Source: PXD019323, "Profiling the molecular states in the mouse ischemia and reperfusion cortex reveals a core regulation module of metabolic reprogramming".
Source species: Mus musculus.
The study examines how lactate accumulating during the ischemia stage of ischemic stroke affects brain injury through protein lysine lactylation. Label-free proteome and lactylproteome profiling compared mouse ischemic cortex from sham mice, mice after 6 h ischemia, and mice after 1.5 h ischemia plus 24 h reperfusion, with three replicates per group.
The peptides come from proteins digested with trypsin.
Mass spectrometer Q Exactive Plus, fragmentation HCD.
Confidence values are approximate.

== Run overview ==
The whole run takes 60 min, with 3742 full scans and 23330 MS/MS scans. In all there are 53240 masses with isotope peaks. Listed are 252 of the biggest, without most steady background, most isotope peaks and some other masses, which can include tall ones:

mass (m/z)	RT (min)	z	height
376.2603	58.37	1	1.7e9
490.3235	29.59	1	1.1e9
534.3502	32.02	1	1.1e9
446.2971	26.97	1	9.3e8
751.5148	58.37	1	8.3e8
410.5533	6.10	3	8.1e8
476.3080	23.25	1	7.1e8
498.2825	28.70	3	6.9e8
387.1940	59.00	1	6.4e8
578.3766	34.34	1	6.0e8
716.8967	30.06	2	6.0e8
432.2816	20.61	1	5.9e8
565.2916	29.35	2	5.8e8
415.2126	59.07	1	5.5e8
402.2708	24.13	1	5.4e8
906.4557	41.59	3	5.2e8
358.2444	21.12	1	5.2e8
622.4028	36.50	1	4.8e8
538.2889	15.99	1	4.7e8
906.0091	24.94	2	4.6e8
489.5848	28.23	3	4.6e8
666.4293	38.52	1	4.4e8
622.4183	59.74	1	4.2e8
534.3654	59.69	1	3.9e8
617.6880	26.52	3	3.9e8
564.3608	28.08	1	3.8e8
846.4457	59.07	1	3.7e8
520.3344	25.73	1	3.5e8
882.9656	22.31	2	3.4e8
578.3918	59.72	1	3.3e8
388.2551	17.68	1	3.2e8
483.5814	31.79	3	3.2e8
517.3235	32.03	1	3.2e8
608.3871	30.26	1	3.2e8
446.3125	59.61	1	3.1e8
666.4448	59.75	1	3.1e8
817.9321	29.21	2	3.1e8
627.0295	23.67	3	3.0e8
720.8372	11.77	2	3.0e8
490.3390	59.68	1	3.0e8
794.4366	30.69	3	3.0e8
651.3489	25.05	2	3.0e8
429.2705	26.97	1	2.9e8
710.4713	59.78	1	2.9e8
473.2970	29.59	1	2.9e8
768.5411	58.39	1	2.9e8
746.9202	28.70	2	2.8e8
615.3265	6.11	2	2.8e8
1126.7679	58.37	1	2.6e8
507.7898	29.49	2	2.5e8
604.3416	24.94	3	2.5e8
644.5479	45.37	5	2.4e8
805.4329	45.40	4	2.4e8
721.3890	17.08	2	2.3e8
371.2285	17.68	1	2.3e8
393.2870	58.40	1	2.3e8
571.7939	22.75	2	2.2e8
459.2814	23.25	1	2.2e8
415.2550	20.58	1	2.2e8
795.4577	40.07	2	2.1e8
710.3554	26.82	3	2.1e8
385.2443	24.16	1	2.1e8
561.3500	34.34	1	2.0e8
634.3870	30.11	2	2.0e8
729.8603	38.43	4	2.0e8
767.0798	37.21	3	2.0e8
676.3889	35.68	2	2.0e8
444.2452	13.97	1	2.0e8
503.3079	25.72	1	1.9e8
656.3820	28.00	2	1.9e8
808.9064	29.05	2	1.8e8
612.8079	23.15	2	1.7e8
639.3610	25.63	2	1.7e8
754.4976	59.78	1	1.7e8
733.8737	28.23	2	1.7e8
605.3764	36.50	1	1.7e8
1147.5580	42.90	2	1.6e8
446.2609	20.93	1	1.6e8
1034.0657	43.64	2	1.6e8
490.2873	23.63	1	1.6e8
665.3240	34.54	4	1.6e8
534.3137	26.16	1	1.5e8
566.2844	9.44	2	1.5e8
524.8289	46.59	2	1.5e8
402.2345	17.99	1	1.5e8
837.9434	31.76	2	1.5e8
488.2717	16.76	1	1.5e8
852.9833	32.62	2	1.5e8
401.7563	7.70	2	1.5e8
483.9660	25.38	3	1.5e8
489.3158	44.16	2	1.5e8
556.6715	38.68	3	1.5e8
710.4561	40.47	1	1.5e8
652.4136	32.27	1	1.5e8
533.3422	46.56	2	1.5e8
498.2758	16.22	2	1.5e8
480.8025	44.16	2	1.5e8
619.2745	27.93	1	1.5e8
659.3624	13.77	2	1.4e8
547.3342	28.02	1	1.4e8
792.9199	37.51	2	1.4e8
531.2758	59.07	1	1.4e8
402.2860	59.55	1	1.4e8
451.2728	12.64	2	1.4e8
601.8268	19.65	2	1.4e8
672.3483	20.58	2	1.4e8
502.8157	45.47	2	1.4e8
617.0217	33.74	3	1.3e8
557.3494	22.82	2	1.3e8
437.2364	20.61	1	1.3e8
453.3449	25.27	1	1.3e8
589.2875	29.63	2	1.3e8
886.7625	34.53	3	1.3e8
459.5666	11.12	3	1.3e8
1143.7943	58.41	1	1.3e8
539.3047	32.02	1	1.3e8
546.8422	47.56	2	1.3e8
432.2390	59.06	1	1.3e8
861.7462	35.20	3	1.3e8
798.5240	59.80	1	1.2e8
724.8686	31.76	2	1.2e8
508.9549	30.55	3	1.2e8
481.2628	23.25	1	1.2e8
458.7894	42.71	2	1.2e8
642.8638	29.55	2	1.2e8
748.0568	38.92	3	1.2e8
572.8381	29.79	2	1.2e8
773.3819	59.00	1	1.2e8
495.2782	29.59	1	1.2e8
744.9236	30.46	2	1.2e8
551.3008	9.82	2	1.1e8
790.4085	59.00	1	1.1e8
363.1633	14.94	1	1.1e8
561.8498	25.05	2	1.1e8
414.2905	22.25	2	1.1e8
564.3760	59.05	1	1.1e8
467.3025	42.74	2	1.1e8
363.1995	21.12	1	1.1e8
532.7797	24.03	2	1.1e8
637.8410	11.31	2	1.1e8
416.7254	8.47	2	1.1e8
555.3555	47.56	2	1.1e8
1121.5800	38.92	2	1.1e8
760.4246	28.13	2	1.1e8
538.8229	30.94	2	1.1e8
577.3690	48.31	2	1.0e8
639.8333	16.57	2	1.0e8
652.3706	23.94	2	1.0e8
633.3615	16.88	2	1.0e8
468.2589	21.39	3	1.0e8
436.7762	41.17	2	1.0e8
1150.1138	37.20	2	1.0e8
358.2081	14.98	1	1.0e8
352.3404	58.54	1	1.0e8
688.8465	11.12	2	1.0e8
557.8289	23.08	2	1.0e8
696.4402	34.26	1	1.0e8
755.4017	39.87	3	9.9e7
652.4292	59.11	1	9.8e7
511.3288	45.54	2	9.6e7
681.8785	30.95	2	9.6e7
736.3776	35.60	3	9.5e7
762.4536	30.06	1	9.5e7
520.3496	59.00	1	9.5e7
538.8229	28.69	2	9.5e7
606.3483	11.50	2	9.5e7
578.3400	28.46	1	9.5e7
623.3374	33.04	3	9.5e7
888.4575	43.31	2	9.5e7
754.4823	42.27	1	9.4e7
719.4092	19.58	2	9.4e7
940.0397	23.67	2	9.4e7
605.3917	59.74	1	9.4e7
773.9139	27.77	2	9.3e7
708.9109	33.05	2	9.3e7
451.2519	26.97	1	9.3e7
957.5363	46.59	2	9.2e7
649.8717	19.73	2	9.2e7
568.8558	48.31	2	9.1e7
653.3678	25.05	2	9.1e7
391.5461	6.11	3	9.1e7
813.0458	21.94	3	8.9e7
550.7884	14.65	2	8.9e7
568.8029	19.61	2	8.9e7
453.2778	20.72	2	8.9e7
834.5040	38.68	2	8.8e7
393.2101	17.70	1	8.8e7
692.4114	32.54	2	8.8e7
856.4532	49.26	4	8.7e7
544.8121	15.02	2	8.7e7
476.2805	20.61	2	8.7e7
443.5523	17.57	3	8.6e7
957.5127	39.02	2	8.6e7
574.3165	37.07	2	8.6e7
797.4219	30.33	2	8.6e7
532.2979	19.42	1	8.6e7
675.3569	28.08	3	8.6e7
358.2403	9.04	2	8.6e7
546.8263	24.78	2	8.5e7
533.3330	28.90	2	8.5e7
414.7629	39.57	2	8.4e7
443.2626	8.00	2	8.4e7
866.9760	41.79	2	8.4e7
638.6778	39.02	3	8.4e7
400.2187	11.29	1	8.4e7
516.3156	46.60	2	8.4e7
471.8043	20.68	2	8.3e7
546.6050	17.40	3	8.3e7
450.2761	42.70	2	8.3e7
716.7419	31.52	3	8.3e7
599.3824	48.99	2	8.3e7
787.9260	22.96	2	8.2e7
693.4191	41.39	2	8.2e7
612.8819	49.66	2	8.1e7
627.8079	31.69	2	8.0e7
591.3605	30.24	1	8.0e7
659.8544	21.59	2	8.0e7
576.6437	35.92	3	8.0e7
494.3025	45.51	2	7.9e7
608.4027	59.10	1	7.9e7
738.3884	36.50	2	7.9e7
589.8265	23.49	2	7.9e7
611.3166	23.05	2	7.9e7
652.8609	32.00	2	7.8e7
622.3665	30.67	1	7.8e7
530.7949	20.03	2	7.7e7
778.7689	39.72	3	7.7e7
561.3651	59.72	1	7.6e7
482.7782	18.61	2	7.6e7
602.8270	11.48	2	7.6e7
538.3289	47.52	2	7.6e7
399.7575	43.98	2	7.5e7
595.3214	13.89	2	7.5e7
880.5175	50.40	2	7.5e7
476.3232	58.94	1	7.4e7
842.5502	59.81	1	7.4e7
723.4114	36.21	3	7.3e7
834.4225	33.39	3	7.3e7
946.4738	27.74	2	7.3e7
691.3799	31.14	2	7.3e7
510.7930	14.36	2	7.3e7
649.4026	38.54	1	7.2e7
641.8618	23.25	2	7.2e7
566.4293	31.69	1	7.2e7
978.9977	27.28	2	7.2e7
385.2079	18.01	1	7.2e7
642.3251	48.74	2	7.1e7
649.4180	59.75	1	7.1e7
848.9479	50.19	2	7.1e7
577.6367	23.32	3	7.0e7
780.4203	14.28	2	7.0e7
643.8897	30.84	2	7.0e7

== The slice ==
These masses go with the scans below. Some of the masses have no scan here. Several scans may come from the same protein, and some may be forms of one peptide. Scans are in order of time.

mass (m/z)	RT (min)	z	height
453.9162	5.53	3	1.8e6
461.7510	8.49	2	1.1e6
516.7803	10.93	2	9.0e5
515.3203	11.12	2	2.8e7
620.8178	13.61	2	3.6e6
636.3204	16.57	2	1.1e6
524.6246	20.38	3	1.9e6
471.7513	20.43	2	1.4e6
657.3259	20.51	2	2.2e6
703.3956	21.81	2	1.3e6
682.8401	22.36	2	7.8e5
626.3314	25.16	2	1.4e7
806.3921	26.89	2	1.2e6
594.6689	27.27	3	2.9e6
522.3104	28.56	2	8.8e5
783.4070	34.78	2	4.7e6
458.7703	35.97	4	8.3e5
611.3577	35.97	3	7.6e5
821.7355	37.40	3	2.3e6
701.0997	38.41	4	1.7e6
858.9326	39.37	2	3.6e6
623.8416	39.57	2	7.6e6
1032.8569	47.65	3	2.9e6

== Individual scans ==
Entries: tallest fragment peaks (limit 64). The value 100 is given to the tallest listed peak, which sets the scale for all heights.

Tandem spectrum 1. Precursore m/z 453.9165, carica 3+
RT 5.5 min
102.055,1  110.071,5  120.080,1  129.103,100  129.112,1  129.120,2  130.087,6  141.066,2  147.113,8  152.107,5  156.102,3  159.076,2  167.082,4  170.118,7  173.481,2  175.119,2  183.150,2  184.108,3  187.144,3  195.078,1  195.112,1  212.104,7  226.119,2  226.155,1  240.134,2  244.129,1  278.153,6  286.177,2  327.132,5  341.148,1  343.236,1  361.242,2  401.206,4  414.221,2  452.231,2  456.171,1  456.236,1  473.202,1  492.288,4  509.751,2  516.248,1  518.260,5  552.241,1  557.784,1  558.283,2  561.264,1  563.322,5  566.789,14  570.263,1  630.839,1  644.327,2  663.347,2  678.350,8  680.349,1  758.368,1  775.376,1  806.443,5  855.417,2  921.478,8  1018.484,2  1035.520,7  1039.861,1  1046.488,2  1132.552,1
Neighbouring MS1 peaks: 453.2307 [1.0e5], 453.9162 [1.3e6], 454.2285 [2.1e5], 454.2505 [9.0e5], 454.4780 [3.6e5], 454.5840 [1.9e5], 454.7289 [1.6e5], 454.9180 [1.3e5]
Fragment matches:
147.113 → y1
278.153 → y2
492.288 → y3
563.322 → y4
678.350 → y5
806.443 → y6
921.478 → y7
1035.520 → y8
518.260 → y8 2+
1132.552 → y9
566.789 → y9 2+
630.839 → y10 2+
129.103 → y1-H2O
130.087 → y1-NH3
452.231 → y7-H2O 2+
1018.484 → y8-NH3
509.751 → y8-NH3 2+
557.784 → y9-H2O 2+
558.283 → y9-NH3 2+
327.132 → internal PND
401.206 → internal DAK[+86.0368]
473.202 → internal NDKD
Candidates:
1. VKPNDKDAK[+86.0368]MK - 0.90
From: Serine/threonine-protein phosphatase 5 (Ppp5c, Q60676)

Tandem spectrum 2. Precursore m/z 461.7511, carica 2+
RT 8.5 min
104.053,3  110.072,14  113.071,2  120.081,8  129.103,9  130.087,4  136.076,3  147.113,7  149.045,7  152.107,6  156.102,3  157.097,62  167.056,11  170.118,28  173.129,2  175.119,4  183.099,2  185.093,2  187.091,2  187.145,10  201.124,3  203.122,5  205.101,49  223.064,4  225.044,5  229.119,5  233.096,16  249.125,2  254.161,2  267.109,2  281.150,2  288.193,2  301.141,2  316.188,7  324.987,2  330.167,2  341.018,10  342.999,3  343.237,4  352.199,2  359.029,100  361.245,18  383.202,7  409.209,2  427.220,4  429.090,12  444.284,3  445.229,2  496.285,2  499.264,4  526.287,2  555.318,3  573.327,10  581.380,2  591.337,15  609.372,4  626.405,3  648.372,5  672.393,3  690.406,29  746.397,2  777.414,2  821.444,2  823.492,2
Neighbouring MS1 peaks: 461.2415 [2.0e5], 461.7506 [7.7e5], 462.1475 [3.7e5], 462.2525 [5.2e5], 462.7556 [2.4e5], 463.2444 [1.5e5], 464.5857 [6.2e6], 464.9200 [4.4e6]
Fragment matches:
147.113 → y1
361.245 → y2
591.337 → y4
690.406 → y5
821.444 → y6
233.096 → b2
129.103 → y1-H2O
130.087 → y1-NH3
343.237 → y2-H2O
444.284 → y3-H2O
573.327 → y4-H2O
672.393 → y5-H2O
205.101 → a2
330.167 → internal VET
427.220 → internal ETK[+86.0368]-H2O
445.229 → internal ETK[+86.0368]
104.053 → immonium M
Candidates:
1. TMVETK[+86.0368]K - 0.90
From: 3',5'-cyclic-AMP phosphodiesterase 4D (Pde4d, Q01063) (or a close relative)

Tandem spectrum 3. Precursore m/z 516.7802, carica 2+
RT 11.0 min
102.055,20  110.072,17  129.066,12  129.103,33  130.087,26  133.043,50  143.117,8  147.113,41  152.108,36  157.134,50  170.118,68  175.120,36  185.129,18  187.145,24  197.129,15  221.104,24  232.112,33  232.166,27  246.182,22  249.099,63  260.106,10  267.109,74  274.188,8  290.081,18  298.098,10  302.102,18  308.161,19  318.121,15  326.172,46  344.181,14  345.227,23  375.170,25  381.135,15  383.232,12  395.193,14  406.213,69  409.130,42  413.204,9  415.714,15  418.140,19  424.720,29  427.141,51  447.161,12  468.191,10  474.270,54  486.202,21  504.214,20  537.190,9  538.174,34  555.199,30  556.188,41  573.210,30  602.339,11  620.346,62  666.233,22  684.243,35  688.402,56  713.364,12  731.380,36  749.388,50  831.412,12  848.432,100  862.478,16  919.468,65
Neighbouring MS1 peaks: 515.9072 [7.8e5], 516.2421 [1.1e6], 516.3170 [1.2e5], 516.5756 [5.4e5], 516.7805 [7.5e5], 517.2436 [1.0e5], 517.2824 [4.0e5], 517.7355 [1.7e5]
Fragment matches:
175.120 → y1
274.188 → y2
345.227 → y3
474.270 → y4
688.402 → y5
848.432 → y6
424.720 → y6 2+
919.468 → y7
185.129 → b2
831.412 → y6-NH3
415.714 → y6-H2O 2+
157.134 → a2
486.202 → internal C[+57.0215]K[+86.0368]E-H2O
504.214 → internal C[+57.0215]K[+86.0368]E
102.055 → immonium E
133.043 → immonium C(cam)
Candidates:
1. LAC[+57.0215]K[+86.0368]EAVR - 0.90
From: T-complex protein 1 subunit alpha (Tcp1, P11983)

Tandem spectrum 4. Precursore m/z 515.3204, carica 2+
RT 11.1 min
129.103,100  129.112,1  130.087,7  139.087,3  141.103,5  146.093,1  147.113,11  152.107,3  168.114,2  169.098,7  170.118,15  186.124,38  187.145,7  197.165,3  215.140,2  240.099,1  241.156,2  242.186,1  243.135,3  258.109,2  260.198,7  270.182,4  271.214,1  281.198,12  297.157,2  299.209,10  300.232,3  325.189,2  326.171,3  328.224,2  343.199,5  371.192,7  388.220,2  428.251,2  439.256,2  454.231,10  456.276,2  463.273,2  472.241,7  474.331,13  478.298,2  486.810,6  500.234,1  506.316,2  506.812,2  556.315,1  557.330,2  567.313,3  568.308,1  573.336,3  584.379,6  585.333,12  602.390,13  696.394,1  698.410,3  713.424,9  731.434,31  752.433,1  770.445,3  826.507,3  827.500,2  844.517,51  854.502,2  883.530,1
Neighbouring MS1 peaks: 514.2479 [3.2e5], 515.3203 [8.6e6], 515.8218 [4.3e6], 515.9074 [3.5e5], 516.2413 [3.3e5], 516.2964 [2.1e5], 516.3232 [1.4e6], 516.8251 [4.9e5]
Fragment matches:
147.113 → y1
260.198 → y2
474.331 → y3
602.390 → y4
731.434 → y5
844.517 → y6
486.810 → y7 2+
186.124 → b2
299.209 → b3
428.251 → b4
556.315 → b5
770.445 → b6
883.530 → b7
129.103 → y1-H2O
130.087 → y1-NH3
242.186 → y2-H2O
584.379 → y4-H2O
713.424 → y5-H2O
826.507 → y6-H2O
478.298 → y7-NH3 2+
168.114 → b2-H2O
169.098 → b2-NH3
281.198 → b3-H2O
752.433 → b6-H2O
271.214 → a3
506.316 → parent-H2O 2+
506.812 → parent-NH3 2+
215.140 → internal LE-CO
240.099 → internal EQ-H2O
243.135 → internal LE
258.109 → internal EQ
328.224 → internal K[+86.0368]L
343.199 → internal QK[+86.0368]
371.192 → internal LEQ
454.231 → internal EQK[+86.0368]-H2O
472.241 → internal EQK[+86.0368]
Candidates:
1. GKLEQK[+86.0368]LK - 0.90
From: Hippocalcin-like protein 1 (Hpcal1, P62748) (or a close relative)

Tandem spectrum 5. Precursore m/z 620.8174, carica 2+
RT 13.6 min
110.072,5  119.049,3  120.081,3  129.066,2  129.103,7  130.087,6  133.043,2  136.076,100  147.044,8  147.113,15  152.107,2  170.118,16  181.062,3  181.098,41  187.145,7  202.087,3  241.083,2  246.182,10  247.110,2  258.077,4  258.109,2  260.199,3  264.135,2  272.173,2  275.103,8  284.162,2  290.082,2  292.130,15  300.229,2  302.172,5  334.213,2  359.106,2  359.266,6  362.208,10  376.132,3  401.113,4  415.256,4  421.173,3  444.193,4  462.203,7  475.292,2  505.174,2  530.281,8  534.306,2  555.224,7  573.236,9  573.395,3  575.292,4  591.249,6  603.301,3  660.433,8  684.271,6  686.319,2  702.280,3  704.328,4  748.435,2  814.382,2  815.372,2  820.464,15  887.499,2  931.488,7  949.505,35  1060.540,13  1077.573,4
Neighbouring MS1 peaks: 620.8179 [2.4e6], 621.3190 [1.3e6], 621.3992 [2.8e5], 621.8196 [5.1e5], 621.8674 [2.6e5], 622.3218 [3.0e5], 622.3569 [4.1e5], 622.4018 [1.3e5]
Fragment matches:
147.113 → y1
246.182 → y2
359.266 → y3
573.395 → y4
660.433 → y5
820.464 → y6
949.505 → y7
1077.573 → y8
292.130 → b2
421.173 → b3
129.103 → y1-H2O
130.087 → y1-NH3
931.488 → y7-H2O
1060.540 → y8-NH3
530.281 → y8-H2O 2+
275.103 → b2-NH3
264.135 → a2
258.109 → internal QE
284.162 → internal SK[+86.0368]-H2O
290.082 → internal EC[+57.0215]
302.172 → internal SK[+86.0368]
415.256 → internal SK[+86.0368]I
444.193 → internal C[+57.0215]SK[+86.0368]-H2O
462.203 → internal C[+57.0215]SK[+86.0368]
505.174 → internal QEC[+57.0215]S
591.249 → internal EC[+57.0215]SK[+86.0368]
133.043 → immonium C(cam)
136.076 → immonium Y
Candidates:
1. YQEC[+57.0215]SK[+86.0368]IVK - 0.90
From: Serine/threonine-protein phosphatase 5 (Ppp5c, Q60676)

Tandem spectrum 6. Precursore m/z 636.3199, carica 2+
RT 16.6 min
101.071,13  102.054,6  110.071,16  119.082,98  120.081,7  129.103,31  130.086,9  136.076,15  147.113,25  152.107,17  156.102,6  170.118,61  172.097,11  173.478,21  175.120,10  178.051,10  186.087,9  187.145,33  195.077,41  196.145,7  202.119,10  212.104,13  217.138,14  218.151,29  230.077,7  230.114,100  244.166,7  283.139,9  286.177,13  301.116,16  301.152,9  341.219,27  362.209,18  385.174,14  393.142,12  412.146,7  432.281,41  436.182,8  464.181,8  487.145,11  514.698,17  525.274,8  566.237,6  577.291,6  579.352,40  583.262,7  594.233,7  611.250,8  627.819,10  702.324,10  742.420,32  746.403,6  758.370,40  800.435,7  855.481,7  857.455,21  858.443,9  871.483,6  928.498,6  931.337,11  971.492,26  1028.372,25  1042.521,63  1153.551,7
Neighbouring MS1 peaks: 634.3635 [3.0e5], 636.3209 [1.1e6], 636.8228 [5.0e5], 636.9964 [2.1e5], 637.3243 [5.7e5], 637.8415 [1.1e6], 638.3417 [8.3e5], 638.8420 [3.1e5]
Fragment matches:
147.113 → y1
218.151 → y2
432.281 → y3
579.352 → y4
742.420 → y5
857.455 → y6
971.492 → y7
1042.521 → y8
230.114 → b2
301.152 → b3
129.103 → y1-H2O
130.086 → y1-NH3
1153.551 → y9-NH3
577.291 → y9-NH3 2+
212.104 → b2-H2O
283.139 → b3-H2O
202.119 → a2
301.116 → internal AND
393.142 → internal NDY
464.181 → internal ANDY
525.274 → internal YFK[+86.0368]
101.071 → immonium Q
120.081 → immonium F
136.076 → immonium Y
Candidates:
1. TQANDYFK[+86.0368]AK - 0.90
From: Serine/threonine-protein phosphatase 5 (Ppp5c, Q60676)

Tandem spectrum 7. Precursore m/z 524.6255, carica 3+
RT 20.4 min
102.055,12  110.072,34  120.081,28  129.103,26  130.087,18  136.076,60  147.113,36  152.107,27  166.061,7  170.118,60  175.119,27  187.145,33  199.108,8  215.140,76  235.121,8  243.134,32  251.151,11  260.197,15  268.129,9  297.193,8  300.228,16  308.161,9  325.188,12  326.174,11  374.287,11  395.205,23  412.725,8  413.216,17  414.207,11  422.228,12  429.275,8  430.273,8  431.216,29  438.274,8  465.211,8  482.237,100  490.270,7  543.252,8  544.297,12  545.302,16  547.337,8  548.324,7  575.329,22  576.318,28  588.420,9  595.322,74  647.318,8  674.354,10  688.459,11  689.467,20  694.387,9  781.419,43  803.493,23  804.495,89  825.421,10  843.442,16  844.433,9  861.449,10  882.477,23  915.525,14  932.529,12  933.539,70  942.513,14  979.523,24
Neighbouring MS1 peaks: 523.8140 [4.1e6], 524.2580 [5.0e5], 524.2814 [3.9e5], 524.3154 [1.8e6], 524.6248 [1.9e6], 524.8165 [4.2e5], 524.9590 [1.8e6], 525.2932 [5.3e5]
Fragment matches:
175.119 → y1
395.205 → y3
482.237 → y4
595.322 → y5
694.387 → y6
781.419 → y7
882.477 → y8
979.523 → y9
490.270 → y9 2+
465.211 → y4-NH3
325.188 → b2-H2O
326.174 → b2-NH3
438.274 → b3-H2O
575.329 → b4-H2O
576.318 → b4-NH3
861.449 → b7-NH3
110.072 → immonium H
136.076 → immonium Y
Candidates:
1. QK[+86.0368]IHPTSVISGYR - 0.90
From: T-complex protein 1 subunit alpha (Tcp1, P11983)

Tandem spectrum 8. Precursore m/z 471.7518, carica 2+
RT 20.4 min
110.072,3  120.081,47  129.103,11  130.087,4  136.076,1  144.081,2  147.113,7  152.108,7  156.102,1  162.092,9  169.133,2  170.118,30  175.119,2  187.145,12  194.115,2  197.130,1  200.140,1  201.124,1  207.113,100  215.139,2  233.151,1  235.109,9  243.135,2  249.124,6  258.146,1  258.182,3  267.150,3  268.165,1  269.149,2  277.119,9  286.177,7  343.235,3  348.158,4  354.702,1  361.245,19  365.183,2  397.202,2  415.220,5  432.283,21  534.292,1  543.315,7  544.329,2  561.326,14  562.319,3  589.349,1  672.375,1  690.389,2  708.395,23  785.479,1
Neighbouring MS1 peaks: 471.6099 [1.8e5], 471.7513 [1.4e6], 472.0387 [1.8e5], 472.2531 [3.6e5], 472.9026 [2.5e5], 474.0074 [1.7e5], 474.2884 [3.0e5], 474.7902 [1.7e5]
Fragment matches:
147.113 → y1
361.245 → y2
432.283 → y3
561.326 → y4
708.395 → y5
354.702 → y5 2+
235.109 → b2
129.103 → y1-H2O
130.087 → y1-NH3
343.235 → y2-H2O
543.315 → y4-H2O
690.389 → y5-H2O
207.113 → a2
249.124 → internal FE-CO
258.182 → internal AK[+86.0368]-CO
277.119 → internal FE
286.177 → internal AK[+86.0368]
348.158 → internal FEA
415.220 → internal EAK[+86.0368]
120.081 → immonium F
Candidates:
1. SFFEAK[+86.0368]K - 0.90
From: Transmembrane emp24 domain-containing protein 4 (Tmed4, Q8R1V4) (or a close relative)

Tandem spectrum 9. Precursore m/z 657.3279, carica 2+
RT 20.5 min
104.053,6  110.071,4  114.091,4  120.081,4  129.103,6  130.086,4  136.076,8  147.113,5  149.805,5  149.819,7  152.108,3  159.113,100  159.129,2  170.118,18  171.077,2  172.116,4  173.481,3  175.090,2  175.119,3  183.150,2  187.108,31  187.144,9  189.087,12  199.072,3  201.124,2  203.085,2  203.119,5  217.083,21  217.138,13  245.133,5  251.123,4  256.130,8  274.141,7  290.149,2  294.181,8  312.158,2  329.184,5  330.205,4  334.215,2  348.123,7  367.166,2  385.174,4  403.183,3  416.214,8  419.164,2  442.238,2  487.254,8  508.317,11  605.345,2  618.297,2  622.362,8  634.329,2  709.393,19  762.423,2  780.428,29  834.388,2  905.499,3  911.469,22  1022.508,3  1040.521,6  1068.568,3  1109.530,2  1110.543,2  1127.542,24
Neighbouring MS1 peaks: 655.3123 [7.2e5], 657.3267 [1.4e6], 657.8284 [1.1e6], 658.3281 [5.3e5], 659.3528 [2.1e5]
Fragment matches:
147.113 → y1
294.181 → y2
508.317 → y3
622.362 → y4
709.393 → y5
780.428 → y6
911.469 → y7
1040.521 → y8
1127.542 → y9
187.108 → b2
274.141 → b3
403.183 → b4
129.103 → y1-H2O
130.086 → y1-NH3
762.423 → y6-H2O
1022.508 → y8-H2O
1109.530 → y9-H2O
256.130 → b3-H2O
385.174 → b4-H2O
159.113 → a2
175.090 → internal MA-CO
189.087 → internal SE-CO
199.072 → internal SE-H2O
203.085 → internal MA
217.083 → internal SE
329.184 → internal NK[+86.0368]
348.123 → internal SEM
416.214 → internal SNK[+86.0368]
419.164 → internal SEMA
487.254 → internal ASNK[+86.0368]
104.053 → immonium M
120.081 → immonium F
Candidates:
1. SVSEMASNK[+86.0368]FK - 0.90
From: 3',5'-cyclic-AMP phosphodiesterase 4D (Pde4d, Q01063)

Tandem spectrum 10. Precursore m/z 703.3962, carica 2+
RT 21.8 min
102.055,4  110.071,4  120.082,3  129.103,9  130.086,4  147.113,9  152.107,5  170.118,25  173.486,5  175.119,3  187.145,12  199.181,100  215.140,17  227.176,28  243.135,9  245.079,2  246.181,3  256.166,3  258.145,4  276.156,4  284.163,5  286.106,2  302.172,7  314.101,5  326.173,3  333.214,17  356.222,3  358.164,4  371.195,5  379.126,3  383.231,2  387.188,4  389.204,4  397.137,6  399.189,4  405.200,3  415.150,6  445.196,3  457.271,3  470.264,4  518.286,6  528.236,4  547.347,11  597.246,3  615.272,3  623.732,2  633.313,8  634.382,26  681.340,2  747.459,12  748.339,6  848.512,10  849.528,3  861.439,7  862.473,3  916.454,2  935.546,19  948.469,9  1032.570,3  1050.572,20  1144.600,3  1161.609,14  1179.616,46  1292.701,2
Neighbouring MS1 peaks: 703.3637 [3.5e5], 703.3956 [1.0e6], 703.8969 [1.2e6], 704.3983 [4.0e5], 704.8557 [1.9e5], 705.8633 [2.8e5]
Fragment matches:
147.113 → y1
246.181 → y2
333.214 → y3
547.347 → y4
634.382 → y5
747.459 → y6
848.512 → y7
935.546 → y8
1050.572 → y9
1179.616 → y10
1292.701 → y11
227.176 → b2
356.222 → b3
129.103 → y1-H2O
130.086 → y1-NH3
1032.570 → y9-H2O
1161.609 → y10-H2O
199.181 → a2
187.145 → internal TL-CO
215.140 → internal TL
243.135 → internal IE
245.079 → internal ED
284.163 → internal SK[+86.0368]-H2O
302.172 → internal SK[+86.0368]
358.164 → internal IED
371.195 → internal SK[+86.0368]S-H2O
389.204 → internal SK[+86.0368]S
445.196 → internal IEDS
102.055 → immonium E
Candidates:
1. LIEDSTLSK[+86.0368]SVK - 0.90
From: Ubiquitin carboxyl-terminal hydrolase 24 (Usp24, B1AY13)

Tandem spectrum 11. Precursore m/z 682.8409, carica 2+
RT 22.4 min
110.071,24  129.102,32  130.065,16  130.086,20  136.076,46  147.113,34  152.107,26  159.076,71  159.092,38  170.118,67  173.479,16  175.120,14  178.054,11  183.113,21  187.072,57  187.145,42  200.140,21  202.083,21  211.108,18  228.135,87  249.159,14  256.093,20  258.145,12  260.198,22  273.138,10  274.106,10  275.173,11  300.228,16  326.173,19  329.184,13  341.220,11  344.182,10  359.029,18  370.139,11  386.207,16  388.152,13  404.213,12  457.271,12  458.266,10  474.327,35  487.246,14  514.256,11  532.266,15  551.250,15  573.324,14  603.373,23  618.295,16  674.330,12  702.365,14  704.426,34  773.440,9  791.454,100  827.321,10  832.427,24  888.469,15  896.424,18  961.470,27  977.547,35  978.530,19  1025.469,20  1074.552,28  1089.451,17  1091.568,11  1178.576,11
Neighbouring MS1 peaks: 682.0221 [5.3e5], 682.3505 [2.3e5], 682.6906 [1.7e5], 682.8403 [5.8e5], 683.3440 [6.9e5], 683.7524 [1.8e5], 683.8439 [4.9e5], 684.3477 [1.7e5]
Fragment matches:
147.113 → y1
260.198 → y2
474.327 → y3
603.373 → y4
704.426 → y5
791.454 → y6
977.547 → y7
1091.568 → y8
187.072 → b2
274.106 → b3
388.152 → b4
129.102 → y1-H2O
130.086 → y1-NH3
773.440 → y6-H2O
1074.552 → y8-NH3
256.093 → b3-H2O
370.139 → b4-H2O
159.076 → a2
674.330 → parent-NH3 2+
532.266 → internal STEK[+86.0368]
159.092 → immonium W
Candidates:
1. DASNWSTEK[+86.0368]LK - 0.90
From: Activator of 90 kDa heat shock protein ATPase homolog 1 (Ahsa1, Q8BK64)

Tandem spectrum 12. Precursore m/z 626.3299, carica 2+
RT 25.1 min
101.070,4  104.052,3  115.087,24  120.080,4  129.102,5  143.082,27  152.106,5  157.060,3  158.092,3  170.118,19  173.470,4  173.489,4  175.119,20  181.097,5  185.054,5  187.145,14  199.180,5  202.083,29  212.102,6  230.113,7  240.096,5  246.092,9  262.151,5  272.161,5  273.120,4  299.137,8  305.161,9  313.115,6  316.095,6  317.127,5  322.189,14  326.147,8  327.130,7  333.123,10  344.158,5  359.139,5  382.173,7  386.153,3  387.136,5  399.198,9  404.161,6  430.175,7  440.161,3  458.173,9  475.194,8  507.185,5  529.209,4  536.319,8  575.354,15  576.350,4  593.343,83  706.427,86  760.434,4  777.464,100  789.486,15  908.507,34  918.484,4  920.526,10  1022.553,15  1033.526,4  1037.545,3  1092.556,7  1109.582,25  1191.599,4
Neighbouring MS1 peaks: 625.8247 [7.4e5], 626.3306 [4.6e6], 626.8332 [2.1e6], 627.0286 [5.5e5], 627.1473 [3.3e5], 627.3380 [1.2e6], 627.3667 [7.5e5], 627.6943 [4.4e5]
Fragment matches:
175.119 → y1
322.189 → y2
536.319 → y3
593.343 → y4
706.427 → y5
777.464 → y6
908.507 → y7
1022.553 → y8
1109.582 → y9
143.082 → b2
230.113 → b3
344.158 → b4
475.194 → b5
158.092 → y1-NH3
305.161 → y2-NH3
760.434 → y6-NH3
1092.556 → y9-NH3
212.102 → b3-H2O
326.147 → b4-H2O
327.130 → b4-NH3
458.173 → b5-NH3
529.209 → b6-NH3
115.087 → a2
202.083 → internal SN
246.092 → internal NM
272.161 → internal GK[+86.0368]
273.120 → internal ASN
317.127 → internal NMA
333.123 → internal SNM
404.161 → internal ASNM
104.052 → immonium M
120.080 → immonium F
Candidates:
1. AASNMALGK[+86.0368]FR - 0.90
From: Serine/threonine-protein phosphatase 5 (Ppp5c, Q60676)

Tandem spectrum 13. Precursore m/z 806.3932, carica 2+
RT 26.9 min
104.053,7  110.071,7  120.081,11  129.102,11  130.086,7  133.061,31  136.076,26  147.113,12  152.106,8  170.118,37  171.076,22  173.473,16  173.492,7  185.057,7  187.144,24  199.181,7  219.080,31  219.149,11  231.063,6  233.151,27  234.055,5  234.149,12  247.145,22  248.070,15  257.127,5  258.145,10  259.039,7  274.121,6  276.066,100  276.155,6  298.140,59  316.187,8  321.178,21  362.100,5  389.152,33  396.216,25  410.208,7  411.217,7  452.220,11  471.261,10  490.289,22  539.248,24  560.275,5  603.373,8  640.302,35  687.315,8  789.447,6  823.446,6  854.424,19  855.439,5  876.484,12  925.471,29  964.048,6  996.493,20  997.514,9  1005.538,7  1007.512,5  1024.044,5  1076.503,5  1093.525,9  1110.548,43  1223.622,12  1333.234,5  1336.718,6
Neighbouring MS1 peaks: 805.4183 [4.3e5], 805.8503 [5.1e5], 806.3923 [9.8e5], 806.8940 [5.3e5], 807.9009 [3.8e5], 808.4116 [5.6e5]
Fragment matches:
147.113 → y1
234.149 → y2
321.178 → y3
452.220 → y4
539.248 → y5
640.302 → y6
854.424 → y7
925.471 → y8
996.493 → y9
1110.548 → y10
1223.622 → y11
1336.718 → y12
276.066 → b2
389.152 → b3
687.315 → b6
129.102 → y1-H2O
130.086 → y1-NH3
1093.525 → y10-NH3
248.070 → a2
219.080 → internal SM
257.127 → internal NAA
274.121 → internal C[+57.0215]L
316.187 → internal K[+86.0368]T
471.261 → internal NAAK[+86.0368]
104.053 → immonium M
Candidates:
1. DC[+57.0215]LINAAK[+86.0368]TSMSSK - 0.90
From: T-complex protein 1 subunit alpha (Tcp1, P11983)

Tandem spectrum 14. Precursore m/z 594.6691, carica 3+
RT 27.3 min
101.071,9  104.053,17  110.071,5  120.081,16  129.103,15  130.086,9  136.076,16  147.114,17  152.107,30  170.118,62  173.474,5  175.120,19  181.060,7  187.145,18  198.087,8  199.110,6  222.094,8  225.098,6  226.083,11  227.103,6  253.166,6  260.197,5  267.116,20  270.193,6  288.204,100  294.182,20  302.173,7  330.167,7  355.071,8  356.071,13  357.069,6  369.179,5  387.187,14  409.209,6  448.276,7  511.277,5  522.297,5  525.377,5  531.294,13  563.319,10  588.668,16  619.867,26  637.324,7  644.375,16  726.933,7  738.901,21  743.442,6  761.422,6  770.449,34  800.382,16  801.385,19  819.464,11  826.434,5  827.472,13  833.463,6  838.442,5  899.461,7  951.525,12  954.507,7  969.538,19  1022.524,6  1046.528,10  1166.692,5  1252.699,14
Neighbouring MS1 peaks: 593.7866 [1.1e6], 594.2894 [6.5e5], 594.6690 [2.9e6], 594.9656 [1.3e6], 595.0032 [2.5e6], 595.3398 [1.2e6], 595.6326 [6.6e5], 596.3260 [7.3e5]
Fragment matches:
175.120 → y1
288.204 → y2
531.294 → y4
644.375 → y5
743.442 → y6
969.538 → y8
563.319 → y9 2+
619.867 → y10 2+
726.933 → y11 2+
770.449 → y12 2+
827.472 → y13 2+
270.193 → y2-H2O
951.525 → y8-H2O
225.098 → b2-H2O
226.083 → b2-NH3
1022.524 → b8-NH3
511.277 → b8-H2O 2+
738.901 → b12-H2O 2+
101.071 → a1
588.668 → parent-H2O 3+
199.110 → internal PE-CO
227.103 → internal PE
302.173 → internal SK[+86.0368]
Candidates:
1. QNSK[+86.0368]LRPEVLQDLR - 0.90
From: Hippocalcin-like protein 1 (Hpcal1, P62748)

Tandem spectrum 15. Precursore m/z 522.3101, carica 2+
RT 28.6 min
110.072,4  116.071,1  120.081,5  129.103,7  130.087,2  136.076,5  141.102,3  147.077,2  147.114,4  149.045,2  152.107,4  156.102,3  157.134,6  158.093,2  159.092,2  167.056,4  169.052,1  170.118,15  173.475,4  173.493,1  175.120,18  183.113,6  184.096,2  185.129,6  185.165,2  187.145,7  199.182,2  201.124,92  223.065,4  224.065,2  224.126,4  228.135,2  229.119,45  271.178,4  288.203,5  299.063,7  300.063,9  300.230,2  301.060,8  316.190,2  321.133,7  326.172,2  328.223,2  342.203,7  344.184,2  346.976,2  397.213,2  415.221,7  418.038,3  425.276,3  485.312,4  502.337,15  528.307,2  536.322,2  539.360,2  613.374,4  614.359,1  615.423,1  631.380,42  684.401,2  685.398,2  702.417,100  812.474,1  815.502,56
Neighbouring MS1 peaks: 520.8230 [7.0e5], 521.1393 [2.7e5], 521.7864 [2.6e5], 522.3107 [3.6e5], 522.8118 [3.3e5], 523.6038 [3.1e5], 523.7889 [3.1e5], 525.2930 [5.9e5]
Fragment matches:
175.120 → y1
288.203 → y2
502.337 → y3
631.380 → y4
316.190 → y4 2+
702.417 → y5
815.502 → y6
229.119 → b2
342.203 → b3
158.093 → y1-NH3
271.178 → y2-NH3
485.312 → y3-NH3
613.374 → y4-H2O
614.359 → y4-NH3
684.401 → y5-H2O
201.124 → a2
157.134 → internal LA-CO
185.129 → internal LA
300.230 → internal K[+86.0368]I-CO
326.172 → internal EK[+86.0368]-H2O
328.223 → internal K[+86.0368]I
344.184 → internal EK[+86.0368]
415.221 → internal AEK[+86.0368]
528.307 → internal LAEK[+86.0368]
Candidates:
1. DLLAEK[+86.0368]IR - 0.90
From: Guanine nucleotide-binding protein G(z) subunit alpha (Gnaz, O70443)

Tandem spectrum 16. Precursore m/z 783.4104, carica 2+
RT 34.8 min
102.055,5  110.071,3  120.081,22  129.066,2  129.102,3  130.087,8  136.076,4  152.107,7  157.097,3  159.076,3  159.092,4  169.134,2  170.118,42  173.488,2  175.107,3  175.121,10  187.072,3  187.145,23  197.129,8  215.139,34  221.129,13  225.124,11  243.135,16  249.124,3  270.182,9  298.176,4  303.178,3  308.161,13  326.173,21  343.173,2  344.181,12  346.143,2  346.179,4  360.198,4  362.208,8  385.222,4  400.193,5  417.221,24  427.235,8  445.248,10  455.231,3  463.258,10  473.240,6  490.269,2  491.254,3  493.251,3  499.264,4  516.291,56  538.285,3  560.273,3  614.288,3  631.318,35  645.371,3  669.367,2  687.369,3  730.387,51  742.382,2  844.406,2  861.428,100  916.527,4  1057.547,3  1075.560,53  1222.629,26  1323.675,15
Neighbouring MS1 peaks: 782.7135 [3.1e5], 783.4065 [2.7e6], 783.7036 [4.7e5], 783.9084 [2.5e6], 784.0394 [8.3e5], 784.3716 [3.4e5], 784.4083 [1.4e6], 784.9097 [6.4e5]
Fragment matches:
175.121 → y1
303.178 → y2
360.198 → y3
417.221 → y4
516.291 → y5
631.318 → y6
730.387 → y7
861.428 → y8
1075.560 → y9
538.285 → y9 2+
1222.629 → y10
1323.675 → y11
243.135 → b2
344.181 → b3
491.254 → b4
343.173 → y3-NH3
400.193 → y4-NH3
499.264 → y5-NH3
614.288 → y6-NH3
844.406 → y8-NH3
1057.547 → y9-H2O
225.124 → b2-H2O
326.173 → b3-H2O
473.240 → b4-H2O
687.369 → b5-H2O
102.055 → a1
215.139 → a2
463.258 → a4
129.102 → internal VG-CO
157.097 → internal VG
221.129 → internal TF-CO
249.124 → internal TF
346.143 → internal MVD
346.179 → internal K[+86.0368]M
362.208 → internal FK[+86.0368]
445.248 → internal K[+86.0368]MV
493.251 → internal FK[+86.0368]M
560.273 → internal K[+86.0368]MVD
120.081 → immonium F
Candidates:
1. ELTFK[+86.0368]MVDVGGQR - 0.90
From: Guanine nucleotide-binding protein G(z) subunit alpha (Gnaz, O70443)

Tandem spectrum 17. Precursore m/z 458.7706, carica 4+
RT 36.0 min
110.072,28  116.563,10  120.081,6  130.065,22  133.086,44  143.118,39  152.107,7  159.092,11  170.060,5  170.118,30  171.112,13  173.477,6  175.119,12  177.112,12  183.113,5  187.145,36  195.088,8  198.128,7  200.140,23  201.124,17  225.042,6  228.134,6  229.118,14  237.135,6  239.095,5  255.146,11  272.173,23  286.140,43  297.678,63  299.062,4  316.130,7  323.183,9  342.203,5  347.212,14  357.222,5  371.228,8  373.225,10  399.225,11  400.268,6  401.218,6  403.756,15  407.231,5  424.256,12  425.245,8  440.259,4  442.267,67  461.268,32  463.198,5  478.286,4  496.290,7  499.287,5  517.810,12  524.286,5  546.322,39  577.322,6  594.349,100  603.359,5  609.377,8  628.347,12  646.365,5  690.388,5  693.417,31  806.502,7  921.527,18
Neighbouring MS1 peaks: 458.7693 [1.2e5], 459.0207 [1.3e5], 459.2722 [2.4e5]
Fragment matches:
175.119 → y1
272.173 → y2
400.268 → y3
594.349 → y5
297.678 → y5 2+
693.417 → y6
347.212 → y6 2+
806.502 → y7
403.756 → y7 2+
921.527 → y8
461.268 → y8 2+
517.810 → y9 2+
546.322 → y10 2+
228.134 → b2
442.267 → b3
628.347 → b4
255.146 → y2-NH3
440.259 → y4-NH3
577.322 → y5-NH3
424.256 → b3-H2O
425.245 → b3-NH3
200.140 → a2
143.118 → internal IG-CO
171.112 → internal IG
195.088 → internal HG
201.124 → internal LD-CO
229.118 → internal LD
237.135 → internal VH
286.140 → internal GLD
323.183 → internal HGK
342.203 → internal LDL
373.225 → internal K[+86.0368]W-CO
399.225 → internal IGLD
401.218 → internal K[+86.0368]W
110.072 → immonium H
159.092 → immonium W
Candidates:
1. NLK[+86.0368]WIGLDLVHGKPR - 0.90
From: T-complex protein 1 subunit alpha (Tcp1, P11983)

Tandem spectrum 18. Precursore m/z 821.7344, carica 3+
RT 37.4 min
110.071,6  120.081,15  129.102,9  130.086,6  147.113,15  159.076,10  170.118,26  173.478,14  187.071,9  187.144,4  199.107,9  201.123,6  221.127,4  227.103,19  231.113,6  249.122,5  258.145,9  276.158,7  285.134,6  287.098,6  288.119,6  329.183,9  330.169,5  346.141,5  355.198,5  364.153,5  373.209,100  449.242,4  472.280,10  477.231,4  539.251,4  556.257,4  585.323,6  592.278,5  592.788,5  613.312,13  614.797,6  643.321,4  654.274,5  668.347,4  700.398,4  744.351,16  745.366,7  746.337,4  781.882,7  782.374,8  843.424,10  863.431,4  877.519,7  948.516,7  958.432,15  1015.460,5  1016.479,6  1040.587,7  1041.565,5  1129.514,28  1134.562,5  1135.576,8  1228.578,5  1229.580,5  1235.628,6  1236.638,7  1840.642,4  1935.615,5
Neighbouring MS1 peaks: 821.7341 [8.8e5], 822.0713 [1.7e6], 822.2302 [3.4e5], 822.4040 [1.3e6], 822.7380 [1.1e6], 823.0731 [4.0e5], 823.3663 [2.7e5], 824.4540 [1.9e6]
Fragment matches:
147.113 → y1
276.158 → y2
373.209 → y3
472.280 → y4
700.398 → y6
948.516 → y8
1134.562 → y10
1235.628 → y11
329.183 → b3
613.312 → b5
744.351 → b6
843.424 → b7
958.432 → b8
1015.460 → b9
1129.514 → b10
1228.578 → b11
614.797 → b11 2+
129.102 → y1-H2O
130.086 → y1-NH3
258.145 → y2-H2O
355.198 → y3-H2O
556.257 → b10-H2O 2+
159.076 → internal TG
187.071 → internal GE
199.107 → internal PE-CO
201.123 → internal VT
221.127 → internal FT-CO
227.103 → internal PE
231.113 → internal FT-H2O
249.122 → internal FT
285.134 → internal FH
287.098 → internal DGN
288.119 → internal TGE
330.169 → internal TDL
346.141 → internal FTD-H2O
364.153 → internal FTD
110.071 → immonium H
120.081 → immonium F
1229.580 → b11 M+1
1236.638 → y11 M+1
Candidates:
1. GGK[+86.0368]FHMVDGNVTGEFTDLVPEK - 0.90
From: Activator of 90 kDa heat shock protein ATPase homolog 1 (Ahsa1, Q8BK64)

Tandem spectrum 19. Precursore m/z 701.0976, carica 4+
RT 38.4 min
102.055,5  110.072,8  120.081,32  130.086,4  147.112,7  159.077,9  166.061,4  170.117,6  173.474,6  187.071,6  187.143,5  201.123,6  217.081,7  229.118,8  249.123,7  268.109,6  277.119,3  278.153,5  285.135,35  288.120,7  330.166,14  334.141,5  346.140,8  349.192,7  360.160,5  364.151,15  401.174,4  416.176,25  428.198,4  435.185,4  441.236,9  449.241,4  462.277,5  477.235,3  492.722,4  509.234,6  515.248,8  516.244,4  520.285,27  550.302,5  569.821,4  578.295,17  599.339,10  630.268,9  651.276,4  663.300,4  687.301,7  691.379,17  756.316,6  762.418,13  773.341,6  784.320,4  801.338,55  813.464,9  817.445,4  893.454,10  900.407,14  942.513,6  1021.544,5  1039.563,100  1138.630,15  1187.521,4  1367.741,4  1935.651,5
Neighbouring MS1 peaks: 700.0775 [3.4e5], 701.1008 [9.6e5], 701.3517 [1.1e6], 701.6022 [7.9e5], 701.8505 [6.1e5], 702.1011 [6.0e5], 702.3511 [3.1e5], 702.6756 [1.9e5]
Fragment matches:
147.112 → y1
278.153 → y2
349.192 → y3
462.277 → y4
599.339 → y5
813.464 → y6
942.513 → y7
1039.563 → y8
520.285 → y8 2+
1138.630 → y9
569.821 → y9 2+
285.135 → b2
416.176 → b3
515.248 → b4
630.268 → b5
687.301 → b6
801.338 → b7
401.174 → b7 2+
900.407 → b8
1187.521 → b11
130.086 → y1-NH3
1021.544 → y8-H2O
249.123 → b4-H2O 2+
784.320 → b7-NH3
492.722 → b9-NH3 2+
773.341 → a7
159.077 → internal TG
187.071 → internal GE
201.123 → internal VT
217.081 → internal TD
229.118 → internal DL
277.119 → internal EF
288.120 → internal TGE
330.166 → internal TDL
334.141 → internal GEF
346.140 → internal FTD-H2O
364.151 → internal FTD
441.236 → internal PEK[+86.0368]
477.235 → internal FTDL
578.295 → internal PEK[+86.0368]H
691.379 → internal PEK[+86.0368]HI
762.418 → internal PEK[+86.0368]HIA
102.055 → immonium E
110.072 → immonium H
120.081 → immonium F
Candidates:
1. FHMVDGNVTGEFTDLVPEK[+86.0368]HIAMK - 0.90
From: Activator of 90 kDa heat shock protein ATPase homolog 1 (Ahsa1, Q8BK64)

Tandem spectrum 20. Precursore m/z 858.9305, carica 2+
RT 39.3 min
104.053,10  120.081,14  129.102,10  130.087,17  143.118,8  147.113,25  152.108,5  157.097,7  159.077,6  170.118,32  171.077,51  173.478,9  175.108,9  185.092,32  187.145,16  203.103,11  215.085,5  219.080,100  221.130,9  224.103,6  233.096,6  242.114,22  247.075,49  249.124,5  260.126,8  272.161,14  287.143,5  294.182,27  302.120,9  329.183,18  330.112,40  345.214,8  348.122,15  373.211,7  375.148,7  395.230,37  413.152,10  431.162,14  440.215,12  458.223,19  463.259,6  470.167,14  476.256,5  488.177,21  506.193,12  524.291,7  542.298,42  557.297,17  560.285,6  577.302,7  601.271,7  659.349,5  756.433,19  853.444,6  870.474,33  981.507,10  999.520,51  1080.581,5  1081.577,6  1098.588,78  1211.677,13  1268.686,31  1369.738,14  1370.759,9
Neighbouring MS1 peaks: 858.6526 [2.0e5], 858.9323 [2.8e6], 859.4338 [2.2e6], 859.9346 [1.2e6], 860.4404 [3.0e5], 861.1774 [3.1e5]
Fragment matches:
147.113 → y1
294.182 → y2
395.230 → y3
542.298 → y4
756.433 → y5
870.474 → y6
999.520 → y7
1098.588 → y8
1211.677 → y9
1268.686 → y10
1369.738 → y11
247.075 → b2
348.122 → b3
506.193 → b5
129.102 → y1-H2O
130.087 → y1-NH3
524.291 → y4-H2O
853.444 → y6-NH3
981.507 → y7-H2O
1080.581 → y8-H2O
330.112 → b3-H2O
431.162 → b4-H2O
488.177 → b5-H2O
601.271 → b6-H2O
219.080 → a2
159.077 → internal TG
175.108 → internal TT-CO
185.092 → internal TT-H2O
203.103 → internal TT
215.085 → internal MT-H2O
221.130 → internal FT-CO
233.096 → internal MT
242.114 → internal TTG-H2O
249.124 → internal FT
260.126 → internal TTG
272.161 → internal TGI
329.183 → internal NK[+86.0368]
373.211 → internal TTGI
440.215 → internal ENK[+86.0368]-H2O
458.223 → internal ENK[+86.0368]
463.259 → internal K[+86.0368]FT
557.297 → internal VENK[+86.0368]
577.302 → internal NK[+86.0368]FT
104.053 → immonium M
120.081 → immonium F
1081.577 → y8-H2O M+1
Candidates:
1. DMTTGIVENK[+86.0368]FTFK - 0.90
From: Guanine nucleotide-binding protein G(z) subunit alpha (Gnaz, O70443)

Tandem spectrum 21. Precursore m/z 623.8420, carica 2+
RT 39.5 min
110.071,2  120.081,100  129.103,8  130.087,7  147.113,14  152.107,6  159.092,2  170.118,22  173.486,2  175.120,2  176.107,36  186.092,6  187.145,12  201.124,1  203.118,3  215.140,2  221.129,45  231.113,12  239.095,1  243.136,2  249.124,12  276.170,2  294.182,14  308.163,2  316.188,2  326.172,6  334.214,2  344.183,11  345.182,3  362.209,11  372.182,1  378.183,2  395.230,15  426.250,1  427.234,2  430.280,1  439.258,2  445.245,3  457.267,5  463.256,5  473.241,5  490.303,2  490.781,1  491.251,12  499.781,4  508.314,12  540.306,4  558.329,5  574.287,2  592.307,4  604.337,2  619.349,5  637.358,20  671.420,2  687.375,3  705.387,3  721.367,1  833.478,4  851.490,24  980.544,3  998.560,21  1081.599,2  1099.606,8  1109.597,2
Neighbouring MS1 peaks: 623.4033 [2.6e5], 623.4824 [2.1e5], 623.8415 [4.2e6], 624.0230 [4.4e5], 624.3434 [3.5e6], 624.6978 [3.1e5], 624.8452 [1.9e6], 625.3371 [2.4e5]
Fragment matches:
147.113 → y1
294.182 → y2
395.230 → y3
508.314 → y4
637.358 → y5
851.490 → y6
426.250 → y6 2+
998.560 → y7
499.781 → y7 2+
1099.606 → y8
249.124 → b2
129.103 → y1-H2O
130.087 → y1-NH3
276.170 → y2-H2O
490.303 → y4-H2O
619.349 → y5-H2O
833.478 → y6-H2O
980.544 → y7-H2O
490.781 → y7-H2O 2+
1081.599 → y8-H2O
231.113 → b2-H2O
378.183 → b3-H2O
221.129 → a2
187.145 → internal LT-CO
215.140 → internal LT
243.136 → internal EL
316.188 → internal K[+86.0368]E-CO
326.172 → internal K[+86.0368]E-H2O
334.214 → internal FK[+86.0368]-CO
344.183 → internal K[+86.0368]E
362.209 → internal FK[+86.0368]
439.258 → internal K[+86.0368]EL-H2O
445.245 → internal TFK[+86.0368]-H2O
457.267 → internal K[+86.0368]EL
463.256 → internal TFK[+86.0368]
473.241 → internal FK[+86.0368]E-H2O
491.251 → internal FK[+86.0368]E
604.337 → internal FK[+86.0368]EL
120.081 → immonium F
Candidates:
1. FTFK[+86.0368]ELTFK - 0.90
From: Guanine nucleotide-binding protein G(z) subunit alpha (Gnaz, O70443)

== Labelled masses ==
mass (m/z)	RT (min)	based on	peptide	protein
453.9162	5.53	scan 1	VKPNDKDAK[+86.0368]MK	Ppp5c
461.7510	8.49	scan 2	TMVETK[+86.0368]K	Pde4d (or a close relative)
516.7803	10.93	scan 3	LAC[+57.0215]K[+86.0368]EAVR	Tcp1
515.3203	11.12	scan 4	GKLEQK[+86.0368]LK	Hpcal1 (or a close relative)
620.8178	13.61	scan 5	YQEC[+57.0215]SK[+86.0368]IVK	Ppp5c
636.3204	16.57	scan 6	TQANDYFK[+86.0368]AK	Ppp5c
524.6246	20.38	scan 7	QK[+86.0368]IHPTSVISGYR	Tcp1
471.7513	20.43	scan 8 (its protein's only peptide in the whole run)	SFFEAK[+86.0368]K	Tmed4 (or a close relative) (rests on one peptide)
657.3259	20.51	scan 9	SVSEMASNK[+86.0368]FK	Pde4d
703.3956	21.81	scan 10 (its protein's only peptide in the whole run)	LIEDSTLSK[+86.0368]SVK	Usp24 (rests on one peptide)
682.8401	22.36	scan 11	DASNWSTEK[+86.0368]LK	Ahsa1
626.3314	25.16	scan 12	AASNMALGK[+86.0368]FR	Ppp5c
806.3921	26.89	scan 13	DC[+57.0215]LINAAK[+86.0368]TSMSSK	Tcp1
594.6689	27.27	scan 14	QNSK[+86.0368]LRPEVLQDLR	Hpcal1
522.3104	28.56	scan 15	DLLAEK[+86.0368]IR	Gnaz
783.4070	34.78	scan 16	ELTFK[+86.0368]MVDVGGQR	Gnaz
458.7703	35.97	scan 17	NLK[+86.0368]WIGLDLVHGKPR	Tcp1
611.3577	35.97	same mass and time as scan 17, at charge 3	NLK[+86.0368]WIGLDLVHGKPR	Tcp1
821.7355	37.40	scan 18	GGK[+86.0368]FHMVDGNVTGEFTDLVPEK	Ahsa1
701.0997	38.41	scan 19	FHMVDGNVTGEFTDLVPEK[+86.0368]HIAMK	Ahsa1
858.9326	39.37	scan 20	DMTTGIVENK[+86.0368]FTFK	Gnaz
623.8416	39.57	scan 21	FTFK[+86.0368]ELTFK	Gnaz
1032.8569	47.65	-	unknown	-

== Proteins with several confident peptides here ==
- Scans 1, 5, 6 and 12: 4 peptides of Serine/threonine-protein phosphatase 5 (Ppp5c, Q60676). These scans cover residues 33-42, 103-113 and 125-144 of its 499 residues.
- Scans 2 and 9: 2 peptides of 3',5'-cyclic-AMP phosphodiesterase 4D (Pde4d, Q01063). These scans cover residues 238-248 and 526-532 of its 747 residues. 1 of the peptides could also come from a close relative.
- Scans 3, 7, 13 and 17: 4 peptides of T-complex protein 1 subunit alpha (Tcp1, P11983). These scans cover residues 110-130, 146-159 and 482-496 of its 556 residues.
- Scans 4 and 14: 2 peptides of Hippocalcin-like protein 1 (Hpcal1, P62748). These scans cover residues 4-17 and 95-102 of its 193 residues. 1 of the peptides could also come from a close relative.
- Scans 11, 18 and 19: 3 peptides of Activator of 90 kDa heat shock protein ATPase homolog 1 (Ahsa1, Q8BK64). These scans cover residues 31-41 and 247-273 of its 338 residues.
- Scans 15, 16, 20 and 21: 4 peptides of Guanine nucleotide-binding protein G(z) subunit alpha (Gnaz, O70443). These scans cover residues 180-206 and 273-280 of its 355 residues.